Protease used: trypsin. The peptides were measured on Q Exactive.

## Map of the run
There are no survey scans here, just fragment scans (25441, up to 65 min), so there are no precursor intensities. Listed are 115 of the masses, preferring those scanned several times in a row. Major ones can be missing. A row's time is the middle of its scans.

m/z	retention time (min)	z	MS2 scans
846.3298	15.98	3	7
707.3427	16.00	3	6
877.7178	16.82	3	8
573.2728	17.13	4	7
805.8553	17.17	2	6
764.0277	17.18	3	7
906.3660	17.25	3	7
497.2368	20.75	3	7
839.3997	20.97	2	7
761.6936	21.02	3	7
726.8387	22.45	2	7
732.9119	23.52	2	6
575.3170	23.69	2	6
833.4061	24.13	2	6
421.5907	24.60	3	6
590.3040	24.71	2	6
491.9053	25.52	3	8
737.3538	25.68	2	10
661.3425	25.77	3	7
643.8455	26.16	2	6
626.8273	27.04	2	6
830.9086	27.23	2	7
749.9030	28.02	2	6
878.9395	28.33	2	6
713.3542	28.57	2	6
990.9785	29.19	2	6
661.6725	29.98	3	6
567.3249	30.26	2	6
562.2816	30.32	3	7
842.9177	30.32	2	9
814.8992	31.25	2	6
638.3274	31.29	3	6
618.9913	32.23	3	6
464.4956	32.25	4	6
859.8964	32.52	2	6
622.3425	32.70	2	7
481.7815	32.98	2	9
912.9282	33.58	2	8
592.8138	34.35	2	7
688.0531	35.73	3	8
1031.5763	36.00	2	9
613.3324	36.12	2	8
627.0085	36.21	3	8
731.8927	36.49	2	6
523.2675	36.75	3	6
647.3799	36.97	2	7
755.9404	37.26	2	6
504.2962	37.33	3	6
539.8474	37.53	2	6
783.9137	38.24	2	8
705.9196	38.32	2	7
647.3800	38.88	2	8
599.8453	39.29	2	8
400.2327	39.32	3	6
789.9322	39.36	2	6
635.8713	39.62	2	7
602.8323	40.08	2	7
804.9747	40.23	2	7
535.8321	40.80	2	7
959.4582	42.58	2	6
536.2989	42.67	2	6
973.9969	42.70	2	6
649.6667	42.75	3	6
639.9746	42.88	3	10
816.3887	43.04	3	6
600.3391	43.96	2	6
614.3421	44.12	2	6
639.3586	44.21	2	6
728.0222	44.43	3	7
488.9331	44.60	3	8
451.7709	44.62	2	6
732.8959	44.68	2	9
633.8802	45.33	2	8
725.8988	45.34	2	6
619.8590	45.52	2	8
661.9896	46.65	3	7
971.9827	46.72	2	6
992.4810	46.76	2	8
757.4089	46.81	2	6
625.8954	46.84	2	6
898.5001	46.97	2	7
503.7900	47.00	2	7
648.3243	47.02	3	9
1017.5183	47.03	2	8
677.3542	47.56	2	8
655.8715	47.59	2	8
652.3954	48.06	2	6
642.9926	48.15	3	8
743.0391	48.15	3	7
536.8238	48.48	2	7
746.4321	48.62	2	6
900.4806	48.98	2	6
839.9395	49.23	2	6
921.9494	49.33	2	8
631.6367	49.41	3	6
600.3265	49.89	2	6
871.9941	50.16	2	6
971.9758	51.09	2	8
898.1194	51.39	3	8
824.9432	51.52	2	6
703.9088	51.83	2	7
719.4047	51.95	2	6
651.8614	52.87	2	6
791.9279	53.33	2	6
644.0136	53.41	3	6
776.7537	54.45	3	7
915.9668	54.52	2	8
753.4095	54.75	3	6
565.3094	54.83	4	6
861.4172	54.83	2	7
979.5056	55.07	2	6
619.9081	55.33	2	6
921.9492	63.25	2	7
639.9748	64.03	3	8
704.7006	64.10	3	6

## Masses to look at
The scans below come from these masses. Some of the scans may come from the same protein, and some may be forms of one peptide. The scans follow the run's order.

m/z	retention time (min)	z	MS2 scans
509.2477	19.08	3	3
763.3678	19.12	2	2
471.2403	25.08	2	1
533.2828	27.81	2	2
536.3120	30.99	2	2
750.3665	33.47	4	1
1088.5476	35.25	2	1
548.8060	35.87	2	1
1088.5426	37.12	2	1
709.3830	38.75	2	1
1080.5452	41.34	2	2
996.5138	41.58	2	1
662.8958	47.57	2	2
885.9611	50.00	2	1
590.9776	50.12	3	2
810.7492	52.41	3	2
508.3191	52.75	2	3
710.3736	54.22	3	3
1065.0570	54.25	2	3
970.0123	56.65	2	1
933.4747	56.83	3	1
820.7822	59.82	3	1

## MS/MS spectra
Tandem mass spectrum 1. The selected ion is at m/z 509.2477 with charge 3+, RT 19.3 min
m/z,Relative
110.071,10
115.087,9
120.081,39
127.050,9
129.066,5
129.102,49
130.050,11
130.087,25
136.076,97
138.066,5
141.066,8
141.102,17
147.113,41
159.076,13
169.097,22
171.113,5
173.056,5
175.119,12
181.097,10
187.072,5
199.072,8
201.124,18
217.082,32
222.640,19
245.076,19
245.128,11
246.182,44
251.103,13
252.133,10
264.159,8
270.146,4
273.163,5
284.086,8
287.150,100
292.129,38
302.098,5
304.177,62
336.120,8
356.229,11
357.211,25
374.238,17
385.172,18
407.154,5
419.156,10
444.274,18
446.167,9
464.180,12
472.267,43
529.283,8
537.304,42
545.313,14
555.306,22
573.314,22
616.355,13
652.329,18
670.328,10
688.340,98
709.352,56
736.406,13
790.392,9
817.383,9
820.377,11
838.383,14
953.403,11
ID: FRPATDEGDYQVK
Probability: 99%
Matched peaks: 147.113 = y1, 246.182 = y2, 374.238 = y3, 537.304 = y4, 652.329 = y5, 709.352 = y6, 304.177 = b2, 472.267 = b4, 573.314 = b5, 688.340 = b6, 817.383 = b7, 129.102 = y1-H2O, 130.087 = y1-NH3, 356.229 = y3-H2O, 357.211 = y3-NH3, 820.377 = y7-H2O, 287.150 = b2-NH3, 555.306 = b5-H2O, 670.328 = b6-H2O, 444.274 = a4, 141.102 = int. PA-CO, 159.076 = int. EG-CO, 169.097 = int. PA, 173.056 = int. GD, 187.072 = int. EG, 199.072 = int. TD-H2O, 217.082 = int. TD, 245.076 = int. DE, 252.133 = int. PAT-H2O, 270.146 = int. PAT, 284.086 = int. DEG-H2O, 292.129 = int. YQ, 302.098 = int. DEG, 336.120 = int. GDY, 385.172 = int. PATD, 407.154 = int. DYQ, 464.180 = int. GDYQ, 120.081 = immonium F, 136.076 = immonium Y

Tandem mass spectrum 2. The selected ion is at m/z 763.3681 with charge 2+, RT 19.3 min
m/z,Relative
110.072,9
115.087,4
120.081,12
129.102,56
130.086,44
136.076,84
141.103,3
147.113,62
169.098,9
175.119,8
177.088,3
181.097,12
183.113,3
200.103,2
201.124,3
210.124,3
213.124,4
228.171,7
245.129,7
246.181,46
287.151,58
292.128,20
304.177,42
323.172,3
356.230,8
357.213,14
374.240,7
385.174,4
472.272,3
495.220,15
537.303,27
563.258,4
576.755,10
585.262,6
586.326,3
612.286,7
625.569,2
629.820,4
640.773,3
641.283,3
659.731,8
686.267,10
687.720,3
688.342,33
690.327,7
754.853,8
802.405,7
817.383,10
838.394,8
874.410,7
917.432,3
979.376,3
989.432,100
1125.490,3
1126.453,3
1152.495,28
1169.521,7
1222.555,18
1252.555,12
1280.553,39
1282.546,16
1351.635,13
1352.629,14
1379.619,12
ID: FRPGTEEGDYQVK
Probability: 45%
Not ruled out: FRPATDEGDYQVK (confidence 45%)
Matched peaks for the first candidate: 147.113 = y1, 246.181 = y2, 374.240 = y3, 537.303 = y4, 838.394 = y7, 563.258 = y10 2+, 1222.555 = y11, 304.177 = b2, 688.342 = b6, 817.383 = b7, 874.410 = b8, 989.432 = b9, 495.220 = b9 2+, 1152.495 = b10, 576.755 = b10 2+, 1280.553 = b11, 1379.619 = b12, 129.102 = y1-H2O, 130.086 = y1-NH3, 228.171 = y2-H2O, 356.230 = y3-H2O, 357.213 = y3-NH3, 287.151 = b2-NH3, 1252.555 = a11, 1351.635 = a12, 754.853 = parent-NH3 2+, 292.128 = int. YQ, 385.174 = int. PGTE, 120.081 = immonium F, 136.076 = immonium Y, 1352.629 = a12 isotope

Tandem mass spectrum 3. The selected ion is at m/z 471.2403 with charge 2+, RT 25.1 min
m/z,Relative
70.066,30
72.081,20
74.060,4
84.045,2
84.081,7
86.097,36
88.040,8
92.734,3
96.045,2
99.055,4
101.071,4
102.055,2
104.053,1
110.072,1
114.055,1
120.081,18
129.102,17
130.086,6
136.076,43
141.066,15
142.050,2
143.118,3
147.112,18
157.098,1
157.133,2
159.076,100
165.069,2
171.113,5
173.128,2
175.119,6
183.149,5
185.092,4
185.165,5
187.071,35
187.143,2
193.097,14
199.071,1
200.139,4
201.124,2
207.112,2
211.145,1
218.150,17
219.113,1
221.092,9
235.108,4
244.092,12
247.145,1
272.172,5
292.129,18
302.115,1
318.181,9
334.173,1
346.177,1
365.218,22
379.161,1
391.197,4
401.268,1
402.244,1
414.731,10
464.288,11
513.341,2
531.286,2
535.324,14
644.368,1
ID: DAGYAVFAK
Probability: 99%
Matched peaks: 147.112 = y1, 218.150 = y2, 365.218 = y3, 464.288 = y4, 535.324 = y5, 187.071 = b2, 244.092 = b3, 129.102 = y1-H2O, 130.086 = y1-NH3, 200.139 = y2-H2O, 201.124 = y2-NH3, 88.040 = a1, 159.076 = a2, 143.118 = int. AV-CO, 171.113 = int. AV, 193.097 = int. GY-CO, 207.112 = int. YA-CO, 219.113 = int. FA, 221.092 = int. GY, 235.108 = int. YA, 247.145 = int. VF, 292.129 = int. AGY, 318.181 = int. AVF, 334.173 = int. YAV, 391.197 = int. GYAV, 72.081 = immonium V, 84.081 = immonium K-NH3, 120.081 = immonium F, 136.076 = immonium Y

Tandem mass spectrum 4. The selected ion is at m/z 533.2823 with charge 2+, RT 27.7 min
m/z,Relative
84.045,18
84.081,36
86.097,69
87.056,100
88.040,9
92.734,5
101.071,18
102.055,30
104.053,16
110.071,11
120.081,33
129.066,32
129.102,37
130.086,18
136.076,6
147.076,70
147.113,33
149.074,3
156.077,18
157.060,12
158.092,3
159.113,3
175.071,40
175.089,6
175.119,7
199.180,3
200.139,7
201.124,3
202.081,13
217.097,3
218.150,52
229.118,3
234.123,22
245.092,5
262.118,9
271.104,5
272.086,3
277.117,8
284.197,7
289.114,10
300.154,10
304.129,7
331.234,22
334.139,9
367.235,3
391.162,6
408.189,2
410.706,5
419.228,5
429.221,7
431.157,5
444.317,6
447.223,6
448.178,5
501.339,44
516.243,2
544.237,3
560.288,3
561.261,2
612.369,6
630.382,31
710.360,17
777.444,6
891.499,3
ID: SSNFEGLIAK
Probability: 99%
Matched peaks: 147.113 = y1, 218.150 = y2, 331.234 = y3, 444.317 = y4, 501.339 = y5, 630.382 = y6, 777.444 = y7, 891.499 = y8, 175.071 = b2, 289.114 = b3, 129.102 = y1-H2O, 130.086 = y1-NH3, 200.139 = y2-H2O, 201.124 = y2-NH3, 612.369 = y6-H2O, 157.060 = b2-H2O, 271.104 = b3-H2O, 272.086 = b3-NH3, 147.076 = a2, 202.081 = int. SN, 234.123 = int. NF-CO, 262.118 = int. NF, 277.117 = int. FE, 284.197 = int. GLI, 300.154 = int. EGL, 334.139 = int. FEG, 391.162 = int. NFE, 447.223 = int. FEGL, 84.045 = immonium E-H2O, 84.081 = immonium K-NH3, 86.097 = immonium L/I, 87.056 = immonium N, 102.055 = immonium E, 120.081 = immonium F

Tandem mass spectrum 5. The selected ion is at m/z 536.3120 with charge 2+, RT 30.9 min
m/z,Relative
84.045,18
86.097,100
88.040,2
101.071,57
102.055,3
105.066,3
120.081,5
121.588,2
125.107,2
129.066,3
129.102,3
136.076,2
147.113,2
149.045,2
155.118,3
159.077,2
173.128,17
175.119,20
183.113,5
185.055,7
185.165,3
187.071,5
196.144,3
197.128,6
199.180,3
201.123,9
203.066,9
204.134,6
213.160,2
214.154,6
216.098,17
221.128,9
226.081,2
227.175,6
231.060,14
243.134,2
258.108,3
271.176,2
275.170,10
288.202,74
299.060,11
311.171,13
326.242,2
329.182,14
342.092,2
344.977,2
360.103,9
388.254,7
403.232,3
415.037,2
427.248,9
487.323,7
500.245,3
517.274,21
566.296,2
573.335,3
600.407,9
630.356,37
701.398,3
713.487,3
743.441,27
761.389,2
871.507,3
ID: LSQLLNDIR
Probability: 99%
Matched peaks: 175.119 = y1, 288.202 = y2, 403.232 = y3, 517.274 = y4, 630.356 = y5, 743.441 = y6, 871.507 = y7, 201.123 = b2, 329.182 = b3, 271.176 = y2-NH3, 500.245 = y4-NH3, 427.248 = y7-H2O 2+, 183.113 = b2-H2O, 311.171 = b3-H2O, 173.128 = a2, 199.180 = int. LL-CO, 216.098 = int. SQ, 227.175 = int. LL, 84.045 = immonium Q-NH3, 86.097 = immonium L/I, 88.040 = immonium D, 101.071 = immonium Q
Likely interfering peptide: DDEIIVIAGK, 2+, precursor 536.80. Ions: 147.113 = y1, 204.134 = y2, 231.060 = b2, 275.170 = y3, 360.103 = b3, 388.254 = y4, 487.323 = y5, 600.407 = y6, 713.487 = y7

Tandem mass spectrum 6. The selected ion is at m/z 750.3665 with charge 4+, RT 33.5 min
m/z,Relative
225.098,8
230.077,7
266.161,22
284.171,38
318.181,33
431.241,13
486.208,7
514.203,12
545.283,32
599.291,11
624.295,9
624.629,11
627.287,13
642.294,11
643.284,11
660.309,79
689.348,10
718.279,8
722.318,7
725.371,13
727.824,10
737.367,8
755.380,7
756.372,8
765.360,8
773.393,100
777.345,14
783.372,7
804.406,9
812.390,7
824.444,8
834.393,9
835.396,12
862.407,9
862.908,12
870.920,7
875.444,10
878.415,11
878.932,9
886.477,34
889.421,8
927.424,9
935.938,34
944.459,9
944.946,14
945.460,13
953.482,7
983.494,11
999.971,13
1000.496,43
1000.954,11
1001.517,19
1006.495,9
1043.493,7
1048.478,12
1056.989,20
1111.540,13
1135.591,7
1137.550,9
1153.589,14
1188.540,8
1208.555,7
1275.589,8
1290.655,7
ID: FGIVNGHVETVHSYTNDQNLIDNFHK
Probability: 99%
Matched peaks: 284.171 = y2, 431.241 = y3, 545.283 = y4, 660.309 = y5, 773.393 = y6, 886.477 = y7, 1137.550 = y19 2+, 318.181 = b3, 725.371 = b7, 824.444 = b8, 953.482 = b9, 1153.589 = b11, 1290.655 = b12, 689.348 = b13 2+, 935.938 = b17 2+, 624.295 = b17 3+, 999.971 = b18 2+, 1056.989 = b19 2+, 266.161 = y2-H2O, 642.294 = y5-H2O, 643.284 = y5-NH3, 755.380 = y6-H2O, 756.372 = y6-NH3, 983.494 = y8-NH3, 1135.591 = b11-H2O, 927.424 = b17-NH3 2+, 1048.478 = b19-NH3 2+, 225.098 = int. HS, 230.077 = int. ND, 514.203 = int. DNFH, 624.629 = b17 3+ isotope

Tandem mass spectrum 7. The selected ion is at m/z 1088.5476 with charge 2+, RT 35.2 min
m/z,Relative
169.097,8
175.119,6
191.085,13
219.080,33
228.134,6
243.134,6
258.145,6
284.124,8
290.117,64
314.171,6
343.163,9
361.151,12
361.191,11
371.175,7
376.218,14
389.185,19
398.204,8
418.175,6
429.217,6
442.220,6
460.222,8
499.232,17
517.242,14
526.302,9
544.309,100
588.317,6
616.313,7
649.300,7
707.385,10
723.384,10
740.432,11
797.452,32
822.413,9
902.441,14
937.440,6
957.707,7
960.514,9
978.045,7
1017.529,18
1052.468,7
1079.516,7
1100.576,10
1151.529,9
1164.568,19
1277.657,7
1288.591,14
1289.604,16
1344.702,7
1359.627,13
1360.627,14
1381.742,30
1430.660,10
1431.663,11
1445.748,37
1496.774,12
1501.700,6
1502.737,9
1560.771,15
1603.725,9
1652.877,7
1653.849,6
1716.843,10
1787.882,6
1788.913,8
ID: SMAVAGVDPAIM(ox)GYGPVPATQK
Probability: 99%
Matched peaks: 376.218 = y3, 544.309 = y5, 740.432 = y7, 797.452 = y8, 960.514 = y9, 1017.529 = y10, 1164.568 = y11, 1277.657 = y12, 1445.748 = y14, 723.384 = y14 2+, 1560.771 = y15, 1787.882 = y18, 219.080 = b2, 290.117 = b3, 389.185 = b4, 460.222 = b5, 517.242 = b6, 616.313 = b7, 258.145 = y2-NH3, 526.302 = y5-H2O, 1100.576 = y11-CH4SO, 1381.742 = y14-CH4SO, 1496.774 = y15-CH4SO, 371.175 = b4-H2O, 499.232 = b6-H2O, 191.085 = a2, 361.191 = a4, 588.317 = a7, 169.097 = int. PA, 228.134 = int. VAG, 284.124 = int. DPA, 343.163 = int. AGVD, 398.204 = int. PATQ, 429.217 = int. PAIM(ox), 649.300 = int. PAIM(ox)GY

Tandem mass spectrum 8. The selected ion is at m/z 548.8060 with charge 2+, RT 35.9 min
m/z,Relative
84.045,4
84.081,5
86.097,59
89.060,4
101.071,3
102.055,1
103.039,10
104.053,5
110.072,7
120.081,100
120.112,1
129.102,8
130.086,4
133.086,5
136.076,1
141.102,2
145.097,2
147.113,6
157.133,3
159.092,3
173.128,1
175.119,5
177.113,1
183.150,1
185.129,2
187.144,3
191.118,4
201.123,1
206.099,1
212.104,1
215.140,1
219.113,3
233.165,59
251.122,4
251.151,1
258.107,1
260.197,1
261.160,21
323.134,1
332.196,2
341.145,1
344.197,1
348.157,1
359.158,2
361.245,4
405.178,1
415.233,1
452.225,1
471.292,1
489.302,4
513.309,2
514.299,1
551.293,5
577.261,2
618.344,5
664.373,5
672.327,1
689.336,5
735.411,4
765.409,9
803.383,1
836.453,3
ID: FLAFEQTLK
Probability: 99%
Matched peaks: 147.113 = y1, 260.197 = y2, 361.245 = y3, 489.302 = y4, 618.344 = y5, 765.409 = y6, 836.453 = y7, 261.160 = b2, 332.196 = b3, 129.102 = y1-H2O, 130.086 = y1-NH3, 471.292 = y4-H2O, 233.165 = a2, 157.133 = int. LA-CO, 185.129 = int. LA, 187.144 = int. TL-CO, 191.118 = int. AF-CO, 215.140 = int. TL, 219.113 = int. AF, 258.107 = int. EQ, 341.145 = int. EQT-H2O, 348.157 = int. AFE, 359.158 = int. EQT, 405.178 = int. FEQ, 84.045 = immonium E-H2O, 84.081 = immonium K-NH3, 86.097 = immonium L/I, 101.071 = immonium Q, 102.055 = immonium E, 120.081 = immonium F

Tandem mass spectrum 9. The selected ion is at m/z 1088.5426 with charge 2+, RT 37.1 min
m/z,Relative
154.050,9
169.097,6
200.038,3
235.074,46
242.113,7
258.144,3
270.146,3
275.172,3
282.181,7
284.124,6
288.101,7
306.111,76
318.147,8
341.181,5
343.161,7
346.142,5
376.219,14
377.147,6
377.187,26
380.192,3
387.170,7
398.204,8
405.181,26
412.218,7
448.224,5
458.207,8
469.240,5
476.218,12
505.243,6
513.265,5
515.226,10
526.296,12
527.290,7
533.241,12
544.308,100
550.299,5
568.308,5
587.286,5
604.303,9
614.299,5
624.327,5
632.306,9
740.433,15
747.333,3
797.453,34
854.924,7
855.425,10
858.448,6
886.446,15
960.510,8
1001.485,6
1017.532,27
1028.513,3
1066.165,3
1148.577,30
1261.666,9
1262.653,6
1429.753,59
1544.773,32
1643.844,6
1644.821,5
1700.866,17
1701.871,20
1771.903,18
The same precursor as scan 7, but 2 min later. A modification may sit on another residue here, which would move the fragments between the two sites. Shared peaks include scan 7's y3, y5, y7, y8, y9 and y10.
ID: SM(ox)AVAGVDPAIMGYGPVPATQK
Probability: 99%
Matched peaks: 275.172 = y2, 376.219 = y3, 544.308 = y5, 740.433 = y7, 797.453 = y8, 960.510 = y9, 1017.532 = y10, 1148.577 = y11, 1261.666 = y12, 1429.753 = y14, 1544.773 = y15, 1643.844 = y16, 1700.866 = y17, 1771.903 = y18, 886.446 = y18 2+, 235.074 = b2, 306.111 = b3, 405.181 = b4, 476.218 = b5, 533.241 = b6, 632.306 = b7, 747.333 = b8, 1028.513 = b11, 258.144 = y2-NH3, 526.296 = y5-H2O, 242.113 = b3-CH4SO, 288.101 = b3-H2O, 341.181 = b4-CH4SO, 387.170 = b4-H2O, 412.218 = b5-CH4SO, 458.207 = b5-H2O, 469.240 = b6-CH4SO, 515.226 = b6-H2O, 568.308 = b7-CH4SO, 614.299 = b7-H2O, 377.187 = a4, 448.224 = a5, 505.243 = a6, 169.097 = int. PA, 270.146 = int. PAT, 282.181 = int. PAI, 284.124 = int. DPA, 318.147 = int. M(ox)AV, 343.161 = int. AGVD, 398.204 = int. PATQ, 1701.871 = y17 isotope

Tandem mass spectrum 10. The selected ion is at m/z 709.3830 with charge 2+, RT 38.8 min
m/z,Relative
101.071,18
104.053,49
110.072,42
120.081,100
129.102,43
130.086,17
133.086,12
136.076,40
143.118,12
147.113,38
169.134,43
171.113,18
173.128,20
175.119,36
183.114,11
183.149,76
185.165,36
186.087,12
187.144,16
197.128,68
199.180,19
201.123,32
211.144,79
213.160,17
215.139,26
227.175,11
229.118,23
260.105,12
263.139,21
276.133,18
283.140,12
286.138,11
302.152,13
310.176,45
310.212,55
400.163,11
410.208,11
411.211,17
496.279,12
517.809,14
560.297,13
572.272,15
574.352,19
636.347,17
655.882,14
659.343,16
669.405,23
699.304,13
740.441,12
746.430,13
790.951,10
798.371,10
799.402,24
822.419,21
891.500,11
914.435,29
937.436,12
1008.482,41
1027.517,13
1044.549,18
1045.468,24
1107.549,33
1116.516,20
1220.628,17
ID: VPLVADIHFDYK via the M+1 peak
Probability: 99%
Matched peaks: 147.113 = y1, 310.176 = y2, 572.272 = y4, 822.419 = y6, 937.436 = y7, 1008.482 = y8, 1107.549 = y9, 1220.628 = y10, 659.343 = y11 2+, 197.128 = b2, 310.212 = b3, 129.102 = y1-H2O, 130.086 = y1-NH3, 169.134 = a2, 286.138 = int. VAD, 400.163 = int. HFD, 496.279 = int. PLVAD, 110.072 = immonium H, 120.081 = immonium F, 136.076 = immonium Y

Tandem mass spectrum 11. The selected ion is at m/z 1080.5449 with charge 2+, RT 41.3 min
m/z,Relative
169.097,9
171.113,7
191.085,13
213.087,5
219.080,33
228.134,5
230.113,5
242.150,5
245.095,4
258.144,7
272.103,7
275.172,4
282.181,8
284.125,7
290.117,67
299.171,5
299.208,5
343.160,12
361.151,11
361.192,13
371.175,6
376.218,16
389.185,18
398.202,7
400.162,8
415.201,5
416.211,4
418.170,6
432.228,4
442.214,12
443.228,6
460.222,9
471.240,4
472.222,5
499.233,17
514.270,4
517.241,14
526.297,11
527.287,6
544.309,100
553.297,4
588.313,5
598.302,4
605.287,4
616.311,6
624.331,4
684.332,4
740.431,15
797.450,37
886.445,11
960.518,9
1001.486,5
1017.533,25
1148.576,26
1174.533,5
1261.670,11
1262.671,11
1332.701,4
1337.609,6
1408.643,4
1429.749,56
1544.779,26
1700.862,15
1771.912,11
Relative to scan 9, this peptide measures about 16.00 Da lighter. Recurring here: scan 9's y10, y11, y12, y14, y15, y17, y18 and y18 2+. Moved by the same mass: scan 9's b2 to 219.080, b3 to 290.117, b4 to 389.185, b5 to 460.222, b6 to 517.241.
ID: SMAVAGVDPAIMGYGPVPATQK
Probability: 99%
Matched peaks: 275.172 = y2, 376.218 = y3, 544.309 = y5, 740.431 = y7, 797.450 = y8, 960.518 = y9, 1017.533 = y10, 1148.576 = y11, 1261.670 = y12, 1332.701 = y13, 1429.749 = y14, 1544.779 = y15, 1700.862 = y17, 1771.912 = y18, 886.445 = y18 2+, 219.080 = b2, 290.117 = b3, 389.185 = b4, 460.222 = b5, 517.241 = b6, 616.311 = b7, 258.144 = y2-NH3, 526.297 = y5-H2O, 527.287 = y5-NH3, 272.103 = b3-H2O, 371.175 = b4-H2O, 442.214 = b5-H2O, 499.233 = b6-H2O, 598.302 = b7-H2O, 191.085 = a2, 361.192 = a4, 432.228 = a5, 588.313 = a7, 169.097 = int. PA, 171.113 = int. AV, 213.087 = int. DP, 228.134 = int. VAG, 230.113 = int. TQ, 242.150 = int. AVA, 282.181 = int. PAI, 284.125 = int. DPA, 299.171 = int. AVAG, 343.160 = int. AGVD, 398.202 = int. PATQ, 1262.671 = y12 isotope

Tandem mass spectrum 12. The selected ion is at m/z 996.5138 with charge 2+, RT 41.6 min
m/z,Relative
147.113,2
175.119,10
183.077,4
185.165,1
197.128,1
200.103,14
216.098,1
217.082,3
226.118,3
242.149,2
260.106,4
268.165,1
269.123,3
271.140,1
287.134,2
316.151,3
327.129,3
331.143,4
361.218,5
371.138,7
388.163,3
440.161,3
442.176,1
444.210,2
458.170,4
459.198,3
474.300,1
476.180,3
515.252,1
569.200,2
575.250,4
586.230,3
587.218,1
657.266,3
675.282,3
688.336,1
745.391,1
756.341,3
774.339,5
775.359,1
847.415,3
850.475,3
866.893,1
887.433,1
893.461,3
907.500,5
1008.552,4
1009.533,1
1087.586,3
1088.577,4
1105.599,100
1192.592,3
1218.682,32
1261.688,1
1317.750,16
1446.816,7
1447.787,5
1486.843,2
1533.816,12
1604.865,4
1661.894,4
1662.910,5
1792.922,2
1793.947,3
ID: AQMGASEVLPTGGTAFISVR
Probability: 99%
Matched peaks: 175.119 = y1, 361.218 = y3, 474.300 = y4, 850.475 = y8, 907.500 = y9, 1008.552 = y10, 1105.599 = y11, 1218.682 = y12, 1317.750 = y13, 1533.816 = y15, 1604.865 = y16, 1661.894 = y17, 1792.922 = y18, 200.103 = b2, 331.143 = b3, 388.163 = b4, 459.198 = b5, 675.282 = b7, 774.339 = b8, 887.433 = b9, 1087.586 = y11-H2O, 1088.577 = y11-NH3, 183.077 = b2-NH3, 371.138 = b4-NH3, 442.176 = b5-NH3, 657.266 = b7-H2O, 756.341 = b8-H2O, 216.098 = int. GAS, 217.082 = int. SE, 260.106 = int. QM, 287.134 = int. GGTA, 316.151 = int. SEV, 1662.910 = y17 isotope

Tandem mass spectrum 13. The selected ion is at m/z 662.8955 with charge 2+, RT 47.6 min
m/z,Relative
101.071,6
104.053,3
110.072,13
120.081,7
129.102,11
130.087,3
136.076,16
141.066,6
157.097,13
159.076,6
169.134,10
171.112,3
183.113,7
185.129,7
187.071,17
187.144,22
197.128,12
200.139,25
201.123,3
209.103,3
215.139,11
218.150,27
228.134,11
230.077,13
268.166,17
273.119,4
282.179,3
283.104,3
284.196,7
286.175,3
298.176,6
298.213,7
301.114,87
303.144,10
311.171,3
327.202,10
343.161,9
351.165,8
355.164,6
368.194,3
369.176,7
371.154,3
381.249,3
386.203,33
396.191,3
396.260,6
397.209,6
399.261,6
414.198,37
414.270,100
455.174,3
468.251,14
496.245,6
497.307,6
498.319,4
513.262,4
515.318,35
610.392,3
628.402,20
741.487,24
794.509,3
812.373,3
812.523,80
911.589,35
ID: ADNLVALLTPVAK
Probability: 99%
Matched peaks: 218.150 = y2, 414.270 = y4, 515.318 = y5, 628.402 = y6, 741.487 = y7, 812.523 = y8, 911.589 = y9, 187.071 = b2, 301.114 = b3, 414.198 = b4, 513.262 = b5, 129.102 = y1-H2O, 130.087 = y1-NH3, 200.139 = y2-H2O, 201.123 = y2-NH3, 396.260 = y4-H2O, 497.307 = y5-H2O, 610.392 = y6-H2O, 794.509 = y8-H2O, 283.104 = b3-H2O, 396.191 = b4-H2O, 159.076 = a2, 273.119 = a3, 386.203 = a4, 169.134 = int. PV-CO, 171.112 = int. VA, 185.129 = int. AL, 187.144 = int. LT-CO, 197.128 = int. PV, 215.139 = int. LT, 228.134 = int. NL, 230.077 = int. DN, 268.166 = int. PVA, 284.196 = int. LVA, 298.176 = int. TPV, 298.213 = int. ALL, 327.202 = int. NLV, 343.161 = int. DNL, 399.261 = int. ALLT

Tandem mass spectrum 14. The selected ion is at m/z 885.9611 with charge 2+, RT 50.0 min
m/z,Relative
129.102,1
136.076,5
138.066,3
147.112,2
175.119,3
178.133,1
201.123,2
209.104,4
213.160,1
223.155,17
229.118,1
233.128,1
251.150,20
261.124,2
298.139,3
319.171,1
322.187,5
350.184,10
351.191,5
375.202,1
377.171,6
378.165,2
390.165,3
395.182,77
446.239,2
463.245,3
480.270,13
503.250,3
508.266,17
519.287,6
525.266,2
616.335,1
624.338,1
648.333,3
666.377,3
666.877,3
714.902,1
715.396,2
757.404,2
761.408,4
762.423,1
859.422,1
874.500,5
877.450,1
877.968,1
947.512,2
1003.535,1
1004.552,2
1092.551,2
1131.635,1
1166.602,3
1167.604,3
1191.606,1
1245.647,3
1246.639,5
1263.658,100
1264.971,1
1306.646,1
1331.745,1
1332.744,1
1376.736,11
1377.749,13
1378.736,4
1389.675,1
ID: WAHLPYELLETVSGR
Probability: 99%
Matched peaks: 175.119 = y1, 319.171 = y3, 519.287 = y5, 648.333 = y6, 761.408 = y7, 874.500 = y8, 1003.535 = y9, 1166.602 = y10, 1263.658 = y11, 1376.736 = y12, 757.404 = y13 2+, 395.182 = b3, 508.266 = b4, 1245.647 = y11-H2O, 1246.639 = y11-NH3, 377.171 = b3-H2O, 480.270 = a4, 877.450 = parent-NH3 2+, 201.123 = int. TV, 209.104 = int. AH, 223.155 = int. HL-CO, 233.128 = int. PY-CO, 251.150 = int. HL, 261.124 = int. PY, 322.187 = int. AHL, 390.165 = int. PYE, 503.250 = int. LPYE, 616.335 = int. PYELL, 136.076 = immonium Y, 1167.604 = y10 isotope, 1377.749 = y12 isotope

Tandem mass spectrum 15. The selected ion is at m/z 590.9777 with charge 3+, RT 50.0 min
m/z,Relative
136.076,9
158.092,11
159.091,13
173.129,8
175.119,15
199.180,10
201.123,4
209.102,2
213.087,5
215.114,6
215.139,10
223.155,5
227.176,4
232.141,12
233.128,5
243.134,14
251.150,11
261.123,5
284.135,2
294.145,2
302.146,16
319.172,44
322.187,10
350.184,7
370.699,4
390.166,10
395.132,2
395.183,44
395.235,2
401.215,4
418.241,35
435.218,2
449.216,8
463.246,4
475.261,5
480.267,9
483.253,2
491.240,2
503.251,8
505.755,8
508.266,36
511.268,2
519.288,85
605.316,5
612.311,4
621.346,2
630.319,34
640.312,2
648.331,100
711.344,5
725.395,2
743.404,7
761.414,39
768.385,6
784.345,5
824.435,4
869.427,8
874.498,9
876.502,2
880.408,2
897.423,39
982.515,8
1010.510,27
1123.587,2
Same neutral mass as scan 14, at another charge and at about the same time. The peaks in common include scan 14's b3, b4, y1, y3, y5, y6, y7 and y8.
ID: WAHLPYELLETVSGR
Probability: 99%
Matched peaks: 175.119 = y1, 232.141 = y2, 319.172 = y3, 418.241 = y4, 519.288 = y5, 648.331 = y6, 761.414 = y7, 874.498 = y8, 395.183 = b3, 508.266 = b4, 605.316 = b5, 768.385 = b6, 897.423 = b7, 449.216 = b7 2+, 1010.510 = b8, 505.755 = b8 2+, 1123.587 = b9, 158.092 = y1-NH3, 215.114 = y2-NH3, 302.146 = y3-NH3, 401.215 = y4-NH3, 630.319 = y6-H2O, 743.404 = y7-H2O, 869.427 = a7, 982.515 = a8, 173.129 = int. TV-CO, 199.180 = int. LL-CO, 201.123 = int. TV, 209.102 = int. AH, 215.139 = int. EL-CO, 223.155 = int. HL-CO, 227.176 = int. LL, 233.128 = int. PY-CO, 243.134 = int. EL, 251.150 = int. HL, 261.123 = int. PY, 322.187 = int. AHL, 390.166 = int. PYE, 503.251 = int. LPYE, 511.268 = int. HLPY, 136.076 = immonium Y, 159.091 = immonium W

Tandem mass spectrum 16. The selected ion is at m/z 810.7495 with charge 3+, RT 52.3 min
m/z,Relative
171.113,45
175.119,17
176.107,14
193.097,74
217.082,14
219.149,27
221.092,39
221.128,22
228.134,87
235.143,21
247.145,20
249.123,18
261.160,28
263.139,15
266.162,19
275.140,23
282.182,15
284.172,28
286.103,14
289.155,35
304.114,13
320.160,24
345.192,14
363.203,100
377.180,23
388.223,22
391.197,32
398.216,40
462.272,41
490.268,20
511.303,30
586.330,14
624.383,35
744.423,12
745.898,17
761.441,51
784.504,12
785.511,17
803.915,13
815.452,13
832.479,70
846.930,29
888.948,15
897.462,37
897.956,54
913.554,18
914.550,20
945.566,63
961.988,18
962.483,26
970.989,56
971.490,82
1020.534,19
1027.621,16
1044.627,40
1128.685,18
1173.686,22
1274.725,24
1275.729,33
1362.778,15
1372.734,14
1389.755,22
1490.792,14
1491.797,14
ID: GLGYVFTSDTDTEVIAHLLNHK
Probability: 99%
Matched peaks: 284.172 = y2, 398.216 = y3, 511.303 = y4, 624.383 = y5, 761.441 = y6, 832.479 = y7, 945.566 = y8, 1044.627 = y9, 1173.686 = y10, 1274.725 = y11, 1389.755 = y12, 1490.792 = y13, 745.898 = y13 2+, 846.930 = y15 2+, 897.462 = y16 2+, 970.989 = y17 2+, 1020.534 = y18 2+, 171.113 = b2, 228.134 = b3, 391.197 = b4, 490.268 = b5, 266.162 = y2-H2O, 744.423 = y6-NH3, 815.452 = y7-NH3, 1027.621 = y9-NH3, 1372.734 = y12-NH3, 888.948 = y16-NH3 2+, 961.988 = y17-H2O 2+, 962.483 = y17-NH3 2+, 363.203 = a4, 462.272 = a5, 193.097 = int. GY-CO, 217.082 = int. DT, 219.149 = int. VF-CO, 221.092 = int. GY, 221.128 = int. FT-CO, 235.143 = int. YV-CO, 247.145 = int. VF, 249.123 = int. FT, 263.139 = int. YV, 286.103 = int. TSD-H2O, 304.114 = int. TSD, 320.160 = int. GYV, 897.956 = y16 2+ isotope, 971.490 = y17 2+ isotope, 1275.729 = y11 isotope, 1491.797 = y13 isotope

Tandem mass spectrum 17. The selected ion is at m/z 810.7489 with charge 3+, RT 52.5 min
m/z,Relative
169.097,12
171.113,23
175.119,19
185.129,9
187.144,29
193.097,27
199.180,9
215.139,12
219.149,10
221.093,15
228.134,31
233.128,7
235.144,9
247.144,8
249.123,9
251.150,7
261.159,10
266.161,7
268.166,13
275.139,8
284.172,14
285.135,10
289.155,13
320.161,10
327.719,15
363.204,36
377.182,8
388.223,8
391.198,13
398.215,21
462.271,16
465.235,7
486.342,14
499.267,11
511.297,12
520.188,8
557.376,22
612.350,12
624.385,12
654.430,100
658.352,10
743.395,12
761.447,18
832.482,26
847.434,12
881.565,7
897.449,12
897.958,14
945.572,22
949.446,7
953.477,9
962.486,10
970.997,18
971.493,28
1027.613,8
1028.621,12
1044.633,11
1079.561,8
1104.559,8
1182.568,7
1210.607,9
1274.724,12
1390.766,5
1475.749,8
Same precursor as scan 16 and at about the same time. Shared peaks include that scan's y5, y6, y7, y8, y9, y11, y16 2+ and y17 2+.
ID: GLGYVFTSDTDTEVIAHLLNHK
Probability: 99%
Matched peaks: 284.172 = y2, 398.215 = y3, 511.297 = y4, 624.385 = y5, 761.447 = y6, 832.482 = y7, 945.572 = y8, 1044.633 = y9, 1274.724 = y11, 897.449 = y16 2+, 970.997 = y17 2+, 171.113 = b2, 228.134 = b3, 391.198 = b4, 266.161 = y2-H2O, 1027.613 = y9-NH3, 962.486 = y17-NH3 2+, 363.204 = a4, 320.161 = int. GYV, 897.958 = y16 2+ isotope, 971.493 = y17 2+ isotope

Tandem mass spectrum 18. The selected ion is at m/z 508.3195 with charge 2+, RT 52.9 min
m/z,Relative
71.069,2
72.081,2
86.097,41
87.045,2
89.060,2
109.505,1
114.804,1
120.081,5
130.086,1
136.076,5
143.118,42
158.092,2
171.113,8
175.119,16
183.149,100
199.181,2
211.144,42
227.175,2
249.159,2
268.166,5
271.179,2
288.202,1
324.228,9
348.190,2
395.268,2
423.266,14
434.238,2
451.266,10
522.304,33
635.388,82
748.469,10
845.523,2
ID: GLPILAYLR
Probability: 99%
Matched peaks: 175.119 = y1, 288.202 = y2, 451.266 = y3, 522.304 = y4, 635.388 = y5, 748.469 = y6, 845.523 = y7, 423.266 = y7 2+, 171.113 = b2, 268.166 = b3, 158.092 = y1-NH3, 271.179 = y2-NH3, 434.238 = y3-NH3, 143.118 = a2, 183.149 = int. LP-CO, 199.181 = int. IL-CO, 211.144 = int. LP, 227.175 = int. IL, 324.228 = int. LPI, 348.190 = int. LAY, 395.268 = int. PILA, 86.097 = immonium L/I, 136.076 = immonium Y

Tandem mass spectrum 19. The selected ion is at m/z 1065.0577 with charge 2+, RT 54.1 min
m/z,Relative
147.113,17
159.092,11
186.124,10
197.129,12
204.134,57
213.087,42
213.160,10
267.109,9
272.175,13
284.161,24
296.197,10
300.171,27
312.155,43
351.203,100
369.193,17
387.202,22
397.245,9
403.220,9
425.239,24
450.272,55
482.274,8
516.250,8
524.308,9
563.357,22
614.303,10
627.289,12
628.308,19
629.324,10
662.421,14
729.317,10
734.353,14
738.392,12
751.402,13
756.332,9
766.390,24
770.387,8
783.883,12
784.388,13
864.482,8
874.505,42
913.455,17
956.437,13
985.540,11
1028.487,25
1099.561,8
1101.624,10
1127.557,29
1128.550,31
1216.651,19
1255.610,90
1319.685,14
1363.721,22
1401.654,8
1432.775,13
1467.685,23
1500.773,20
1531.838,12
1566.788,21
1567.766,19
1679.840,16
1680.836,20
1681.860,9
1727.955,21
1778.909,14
ID: LWSIEHFDVQPDVIVFGK
Probability: 99%
Matched peaks: 147.113 = y1, 204.134 = y2, 351.203 = y3, 450.272 = y4, 563.357 = y5, 662.421 = y6, 874.505 = y8, 1101.624 = y10, 1216.651 = y11, 1363.721 = y12, 1500.773 = y13, 300.171 = b2, 387.202 = b3, 629.324 = b5, 766.390 = b6, 913.455 = b7, 1028.487 = b8, 1127.557 = b9, 1255.610 = b10, 628.308 = b10 2+, 1467.685 = b12, 734.353 = b12 2+, 783.883 = b13 2+, 1679.840 = b14, 1778.909 = b15, 186.124 = y2-H2O, 985.540 = y9-NH3, 369.193 = b3-H2O, 482.274 = b4-H2O, 272.175 = a2, 738.392 = a6, 1099.561 = a9, 213.087 = int. PD, 213.160 = int. VI, 267.109 = int. EH, 312.155 = int. PDV, 425.239 = int. PDVI, 524.308 = int. PDVIV, 159.092 = immonium W, 784.388 = b13 2+ isotope, 1128.550 = b9 isotope, 1680.836 = b14 isotope

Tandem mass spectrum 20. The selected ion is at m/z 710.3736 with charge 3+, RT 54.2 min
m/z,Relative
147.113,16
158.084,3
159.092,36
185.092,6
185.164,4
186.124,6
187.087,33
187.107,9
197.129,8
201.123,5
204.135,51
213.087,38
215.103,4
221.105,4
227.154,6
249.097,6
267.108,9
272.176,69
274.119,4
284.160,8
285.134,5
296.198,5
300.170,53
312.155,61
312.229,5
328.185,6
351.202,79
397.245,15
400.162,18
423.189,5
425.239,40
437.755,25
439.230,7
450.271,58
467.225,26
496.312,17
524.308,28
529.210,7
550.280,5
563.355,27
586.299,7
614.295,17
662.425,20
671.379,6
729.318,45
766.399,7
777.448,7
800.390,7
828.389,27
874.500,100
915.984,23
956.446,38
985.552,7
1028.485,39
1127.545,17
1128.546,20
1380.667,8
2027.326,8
Same neutral mass as scan 19, at another charge and at about the same time. The peaks in common include that scan's b9, y1, y2, y3, y4, y5, y6 and y8.
ID: LWSIEHFDVQPDVIVFGK
Probability: 99%
Matched peaks: 147.113 = y1, 204.135 = y2, 351.202 = y3, 450.271 = y4, 563.355 = y5, 662.425 = y6, 777.448 = y7, 874.500 = y8, 437.755 = y8 2+, 300.170 = b2, 766.399 = b6, 1028.485 = b8, 1127.545 = b9, 186.124 = y2-H2O, 187.107 = y2-NH3, 272.176 = a2, 185.092 = int. PD-CO, 201.123 = int. SI, 213.087 = int. PD, 215.103 = int. DV, 249.097 = int. EH-H2O, 267.108 = int. EH, 274.119 = int. WS, 285.134 = int. HF, 312.155 = int. PDV, 312.229 = int. VIV, 328.185 = int. DVI, 400.162 = int. HFD, 425.239 = int. PDVI, 467.225 = int. SIEH, 524.308 = int. PDVIV, 671.379 = int. PDVIVF, 159.092 = immonium W, 1128.546 = b9 isotope

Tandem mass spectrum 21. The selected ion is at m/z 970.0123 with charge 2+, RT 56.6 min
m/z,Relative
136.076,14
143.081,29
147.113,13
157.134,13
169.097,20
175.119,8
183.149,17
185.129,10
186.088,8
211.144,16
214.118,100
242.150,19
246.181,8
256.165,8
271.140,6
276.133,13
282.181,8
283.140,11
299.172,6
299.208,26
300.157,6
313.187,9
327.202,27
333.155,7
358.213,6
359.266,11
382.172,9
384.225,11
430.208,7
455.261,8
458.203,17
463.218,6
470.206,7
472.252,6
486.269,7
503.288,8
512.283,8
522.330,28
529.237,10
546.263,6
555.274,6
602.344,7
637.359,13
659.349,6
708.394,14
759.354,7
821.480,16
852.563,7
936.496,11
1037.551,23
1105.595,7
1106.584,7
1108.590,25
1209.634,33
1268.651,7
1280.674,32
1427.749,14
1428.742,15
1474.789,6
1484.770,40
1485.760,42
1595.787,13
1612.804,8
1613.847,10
ID: AAALQGFATATDLADYLVK
Probability: 99%
Matched peaks: 147.113 = y1, 246.181 = y2, 359.266 = y3, 522.330 = y4, 637.359 = y5, 708.394 = y6, 821.480 = y7, 936.496 = y8, 1037.551 = y9, 1108.590 = y10, 1209.634 = y11, 1280.674 = y12, 1427.749 = y13, 1484.770 = y14, 143.081 = b2, 214.118 = b3, 327.202 = b4, 455.261 = b5, 512.283 = b6, 659.349 = b7, 1595.787 = y15-NH3, 299.208 = a4, 157.134 = int. AL-CO, 185.129 = int. AL, 186.088 = int. QG, 242.150 = int. LQ, 256.165 = int. AAL, 276.133 = int. GFA, 299.172 = int. LQG, 300.157 = int. DLA, 313.187 = int. ALQ, 333.155 = int. QGF, 384.225 = int. AALQ, 463.218 = int. LADY, 136.076 = immonium Y, 1428.742 = y13 isotope

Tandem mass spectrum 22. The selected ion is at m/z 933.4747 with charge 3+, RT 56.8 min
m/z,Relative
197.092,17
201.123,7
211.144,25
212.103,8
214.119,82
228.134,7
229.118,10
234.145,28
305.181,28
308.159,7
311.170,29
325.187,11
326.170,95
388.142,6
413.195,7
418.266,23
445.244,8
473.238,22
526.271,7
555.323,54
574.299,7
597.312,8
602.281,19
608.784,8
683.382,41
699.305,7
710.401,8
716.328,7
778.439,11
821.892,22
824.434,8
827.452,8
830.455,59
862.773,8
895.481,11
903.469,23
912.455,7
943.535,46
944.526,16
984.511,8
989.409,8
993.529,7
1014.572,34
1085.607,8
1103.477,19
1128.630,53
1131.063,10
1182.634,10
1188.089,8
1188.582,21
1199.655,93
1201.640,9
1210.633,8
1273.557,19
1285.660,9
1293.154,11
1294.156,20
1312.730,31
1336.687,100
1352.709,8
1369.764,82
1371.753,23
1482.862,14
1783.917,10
ID: VNPIDFENSEGNLGIANALFQHLASK
Probability: 99%
Matched peaks: 234.145 = y2, 305.181 = y3, 418.266 = y4, 555.323 = y5, 683.382 = y6, 830.455 = y7, 943.535 = y8, 1014.572 = y9, 1128.630 = y10, 1199.655 = y11, 1312.730 = y12, 1369.764 = y13, 1482.862 = y14, 827.452 = y16 2+, 1188.089 = y22 2+, 1293.154 = y24 2+, 214.119 = b2, 311.170 = b3, 201.123 = y4-NH3 2+, 1182.634 = y11-NH3, 197.092 = b2-NH3, 211.144 = int. PI, 212.103 = int. NP, 228.134 = int. NL, 229.118 = int. ID, 325.187 = int. NPI, 326.170 = int. PID, 413.195 = int. FQH, 473.238 = int. PIDF, 602.281 = int. PIDFE, 716.328 = int. PIDFEN, 1188.582 = y22 2+ isotope

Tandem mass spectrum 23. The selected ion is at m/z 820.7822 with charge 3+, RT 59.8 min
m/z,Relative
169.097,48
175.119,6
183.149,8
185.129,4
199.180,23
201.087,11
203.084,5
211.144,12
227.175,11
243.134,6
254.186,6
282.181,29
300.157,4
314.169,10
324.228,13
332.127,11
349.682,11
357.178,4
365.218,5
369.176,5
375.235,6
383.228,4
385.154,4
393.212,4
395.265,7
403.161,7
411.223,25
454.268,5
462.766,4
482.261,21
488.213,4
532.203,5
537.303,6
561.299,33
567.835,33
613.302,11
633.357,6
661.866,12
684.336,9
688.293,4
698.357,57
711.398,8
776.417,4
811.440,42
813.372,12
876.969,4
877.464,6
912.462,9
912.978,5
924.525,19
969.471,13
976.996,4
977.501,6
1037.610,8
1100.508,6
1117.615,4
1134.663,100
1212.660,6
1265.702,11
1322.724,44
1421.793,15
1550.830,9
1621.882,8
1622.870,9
ID: ILPAIEAMAEVGMPLLIHGEVTR
Probability: 99%
Matched peaks: 175.119 = y1, 375.235 = y3, 561.299 = y5, 698.357 = y6, 349.682 = y6 2+, 811.440 = y7, 924.525 = y8, 462.766 = y8 2+, 1037.610 = y9, 1134.663 = y10, 567.835 = y10 2+, 1265.702 = y11, 633.357 = y11 2+, 1322.724 = y12, 661.866 = y12 2+, 1421.793 = y13, 711.398 = y13 2+, 1550.830 = y14, 1621.882 = y15, 976.996 = y18 2+, 227.175 = b2, 324.228 = b3, 395.265 = b4, 199.180 = a2, 169.097 = int. PA, 183.149 = int. LP-CO, 185.129 = int. AI, 201.087 = int. EA, 203.084 = int. AM, 211.144 = int. LP, 243.134 = int. IE, 282.181 = int. LPA, 300.157 = int. AEV, 314.169 = int. AIE, 332.127 = int. EAM, 357.178 = int. AEVG, 403.161 = int. EAMA, 411.223 = int. PAIE, 482.261 = int. PAIEA, 613.302 = int. PAIEAM, 977.501 = y18 2+ isotope

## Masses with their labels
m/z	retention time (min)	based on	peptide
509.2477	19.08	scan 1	FRPATDEGDYQVK
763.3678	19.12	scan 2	FRPGTEEGDYQVK (only a guess)
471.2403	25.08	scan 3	DAGYAVFAK
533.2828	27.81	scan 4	SSNFEGLIAK
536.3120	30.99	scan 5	LSQLLNDIR
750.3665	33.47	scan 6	FGIVNGHVETVHSYTNDQNLIDNFHK
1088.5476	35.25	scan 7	SMAVAGVDPAIM(ox)GYGPVPATQK
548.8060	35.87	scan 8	FLAFEQTLK
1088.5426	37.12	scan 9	SM(ox)AVAGVDPAIMGYGPVPATQK
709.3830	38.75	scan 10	VPLVADIHFDYK via the M+1 peak
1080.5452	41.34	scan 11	SMAVAGVDPAIMGYGPVPATQK
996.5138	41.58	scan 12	AQMGASEVLPTGGTAFISVR
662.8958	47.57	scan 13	ADNLVALLTPVAK
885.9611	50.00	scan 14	WAHLPYELLETVSGR
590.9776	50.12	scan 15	WAHLPYELLETVSGR
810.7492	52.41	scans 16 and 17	GLGYVFTSDTDTEVIAHLLNHK
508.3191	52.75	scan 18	GLPILAYLR
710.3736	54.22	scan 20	LWSIEHFDVQPDVIVFGK
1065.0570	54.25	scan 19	LWSIEHFDVQPDVIVFGK
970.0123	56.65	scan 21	AAALQGFATATDLADYLVK
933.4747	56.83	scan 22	VNPIDFENSEGNLGIANALFQHLASK
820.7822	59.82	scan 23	ILPAIEAMAEVGMPLLIHGEVTR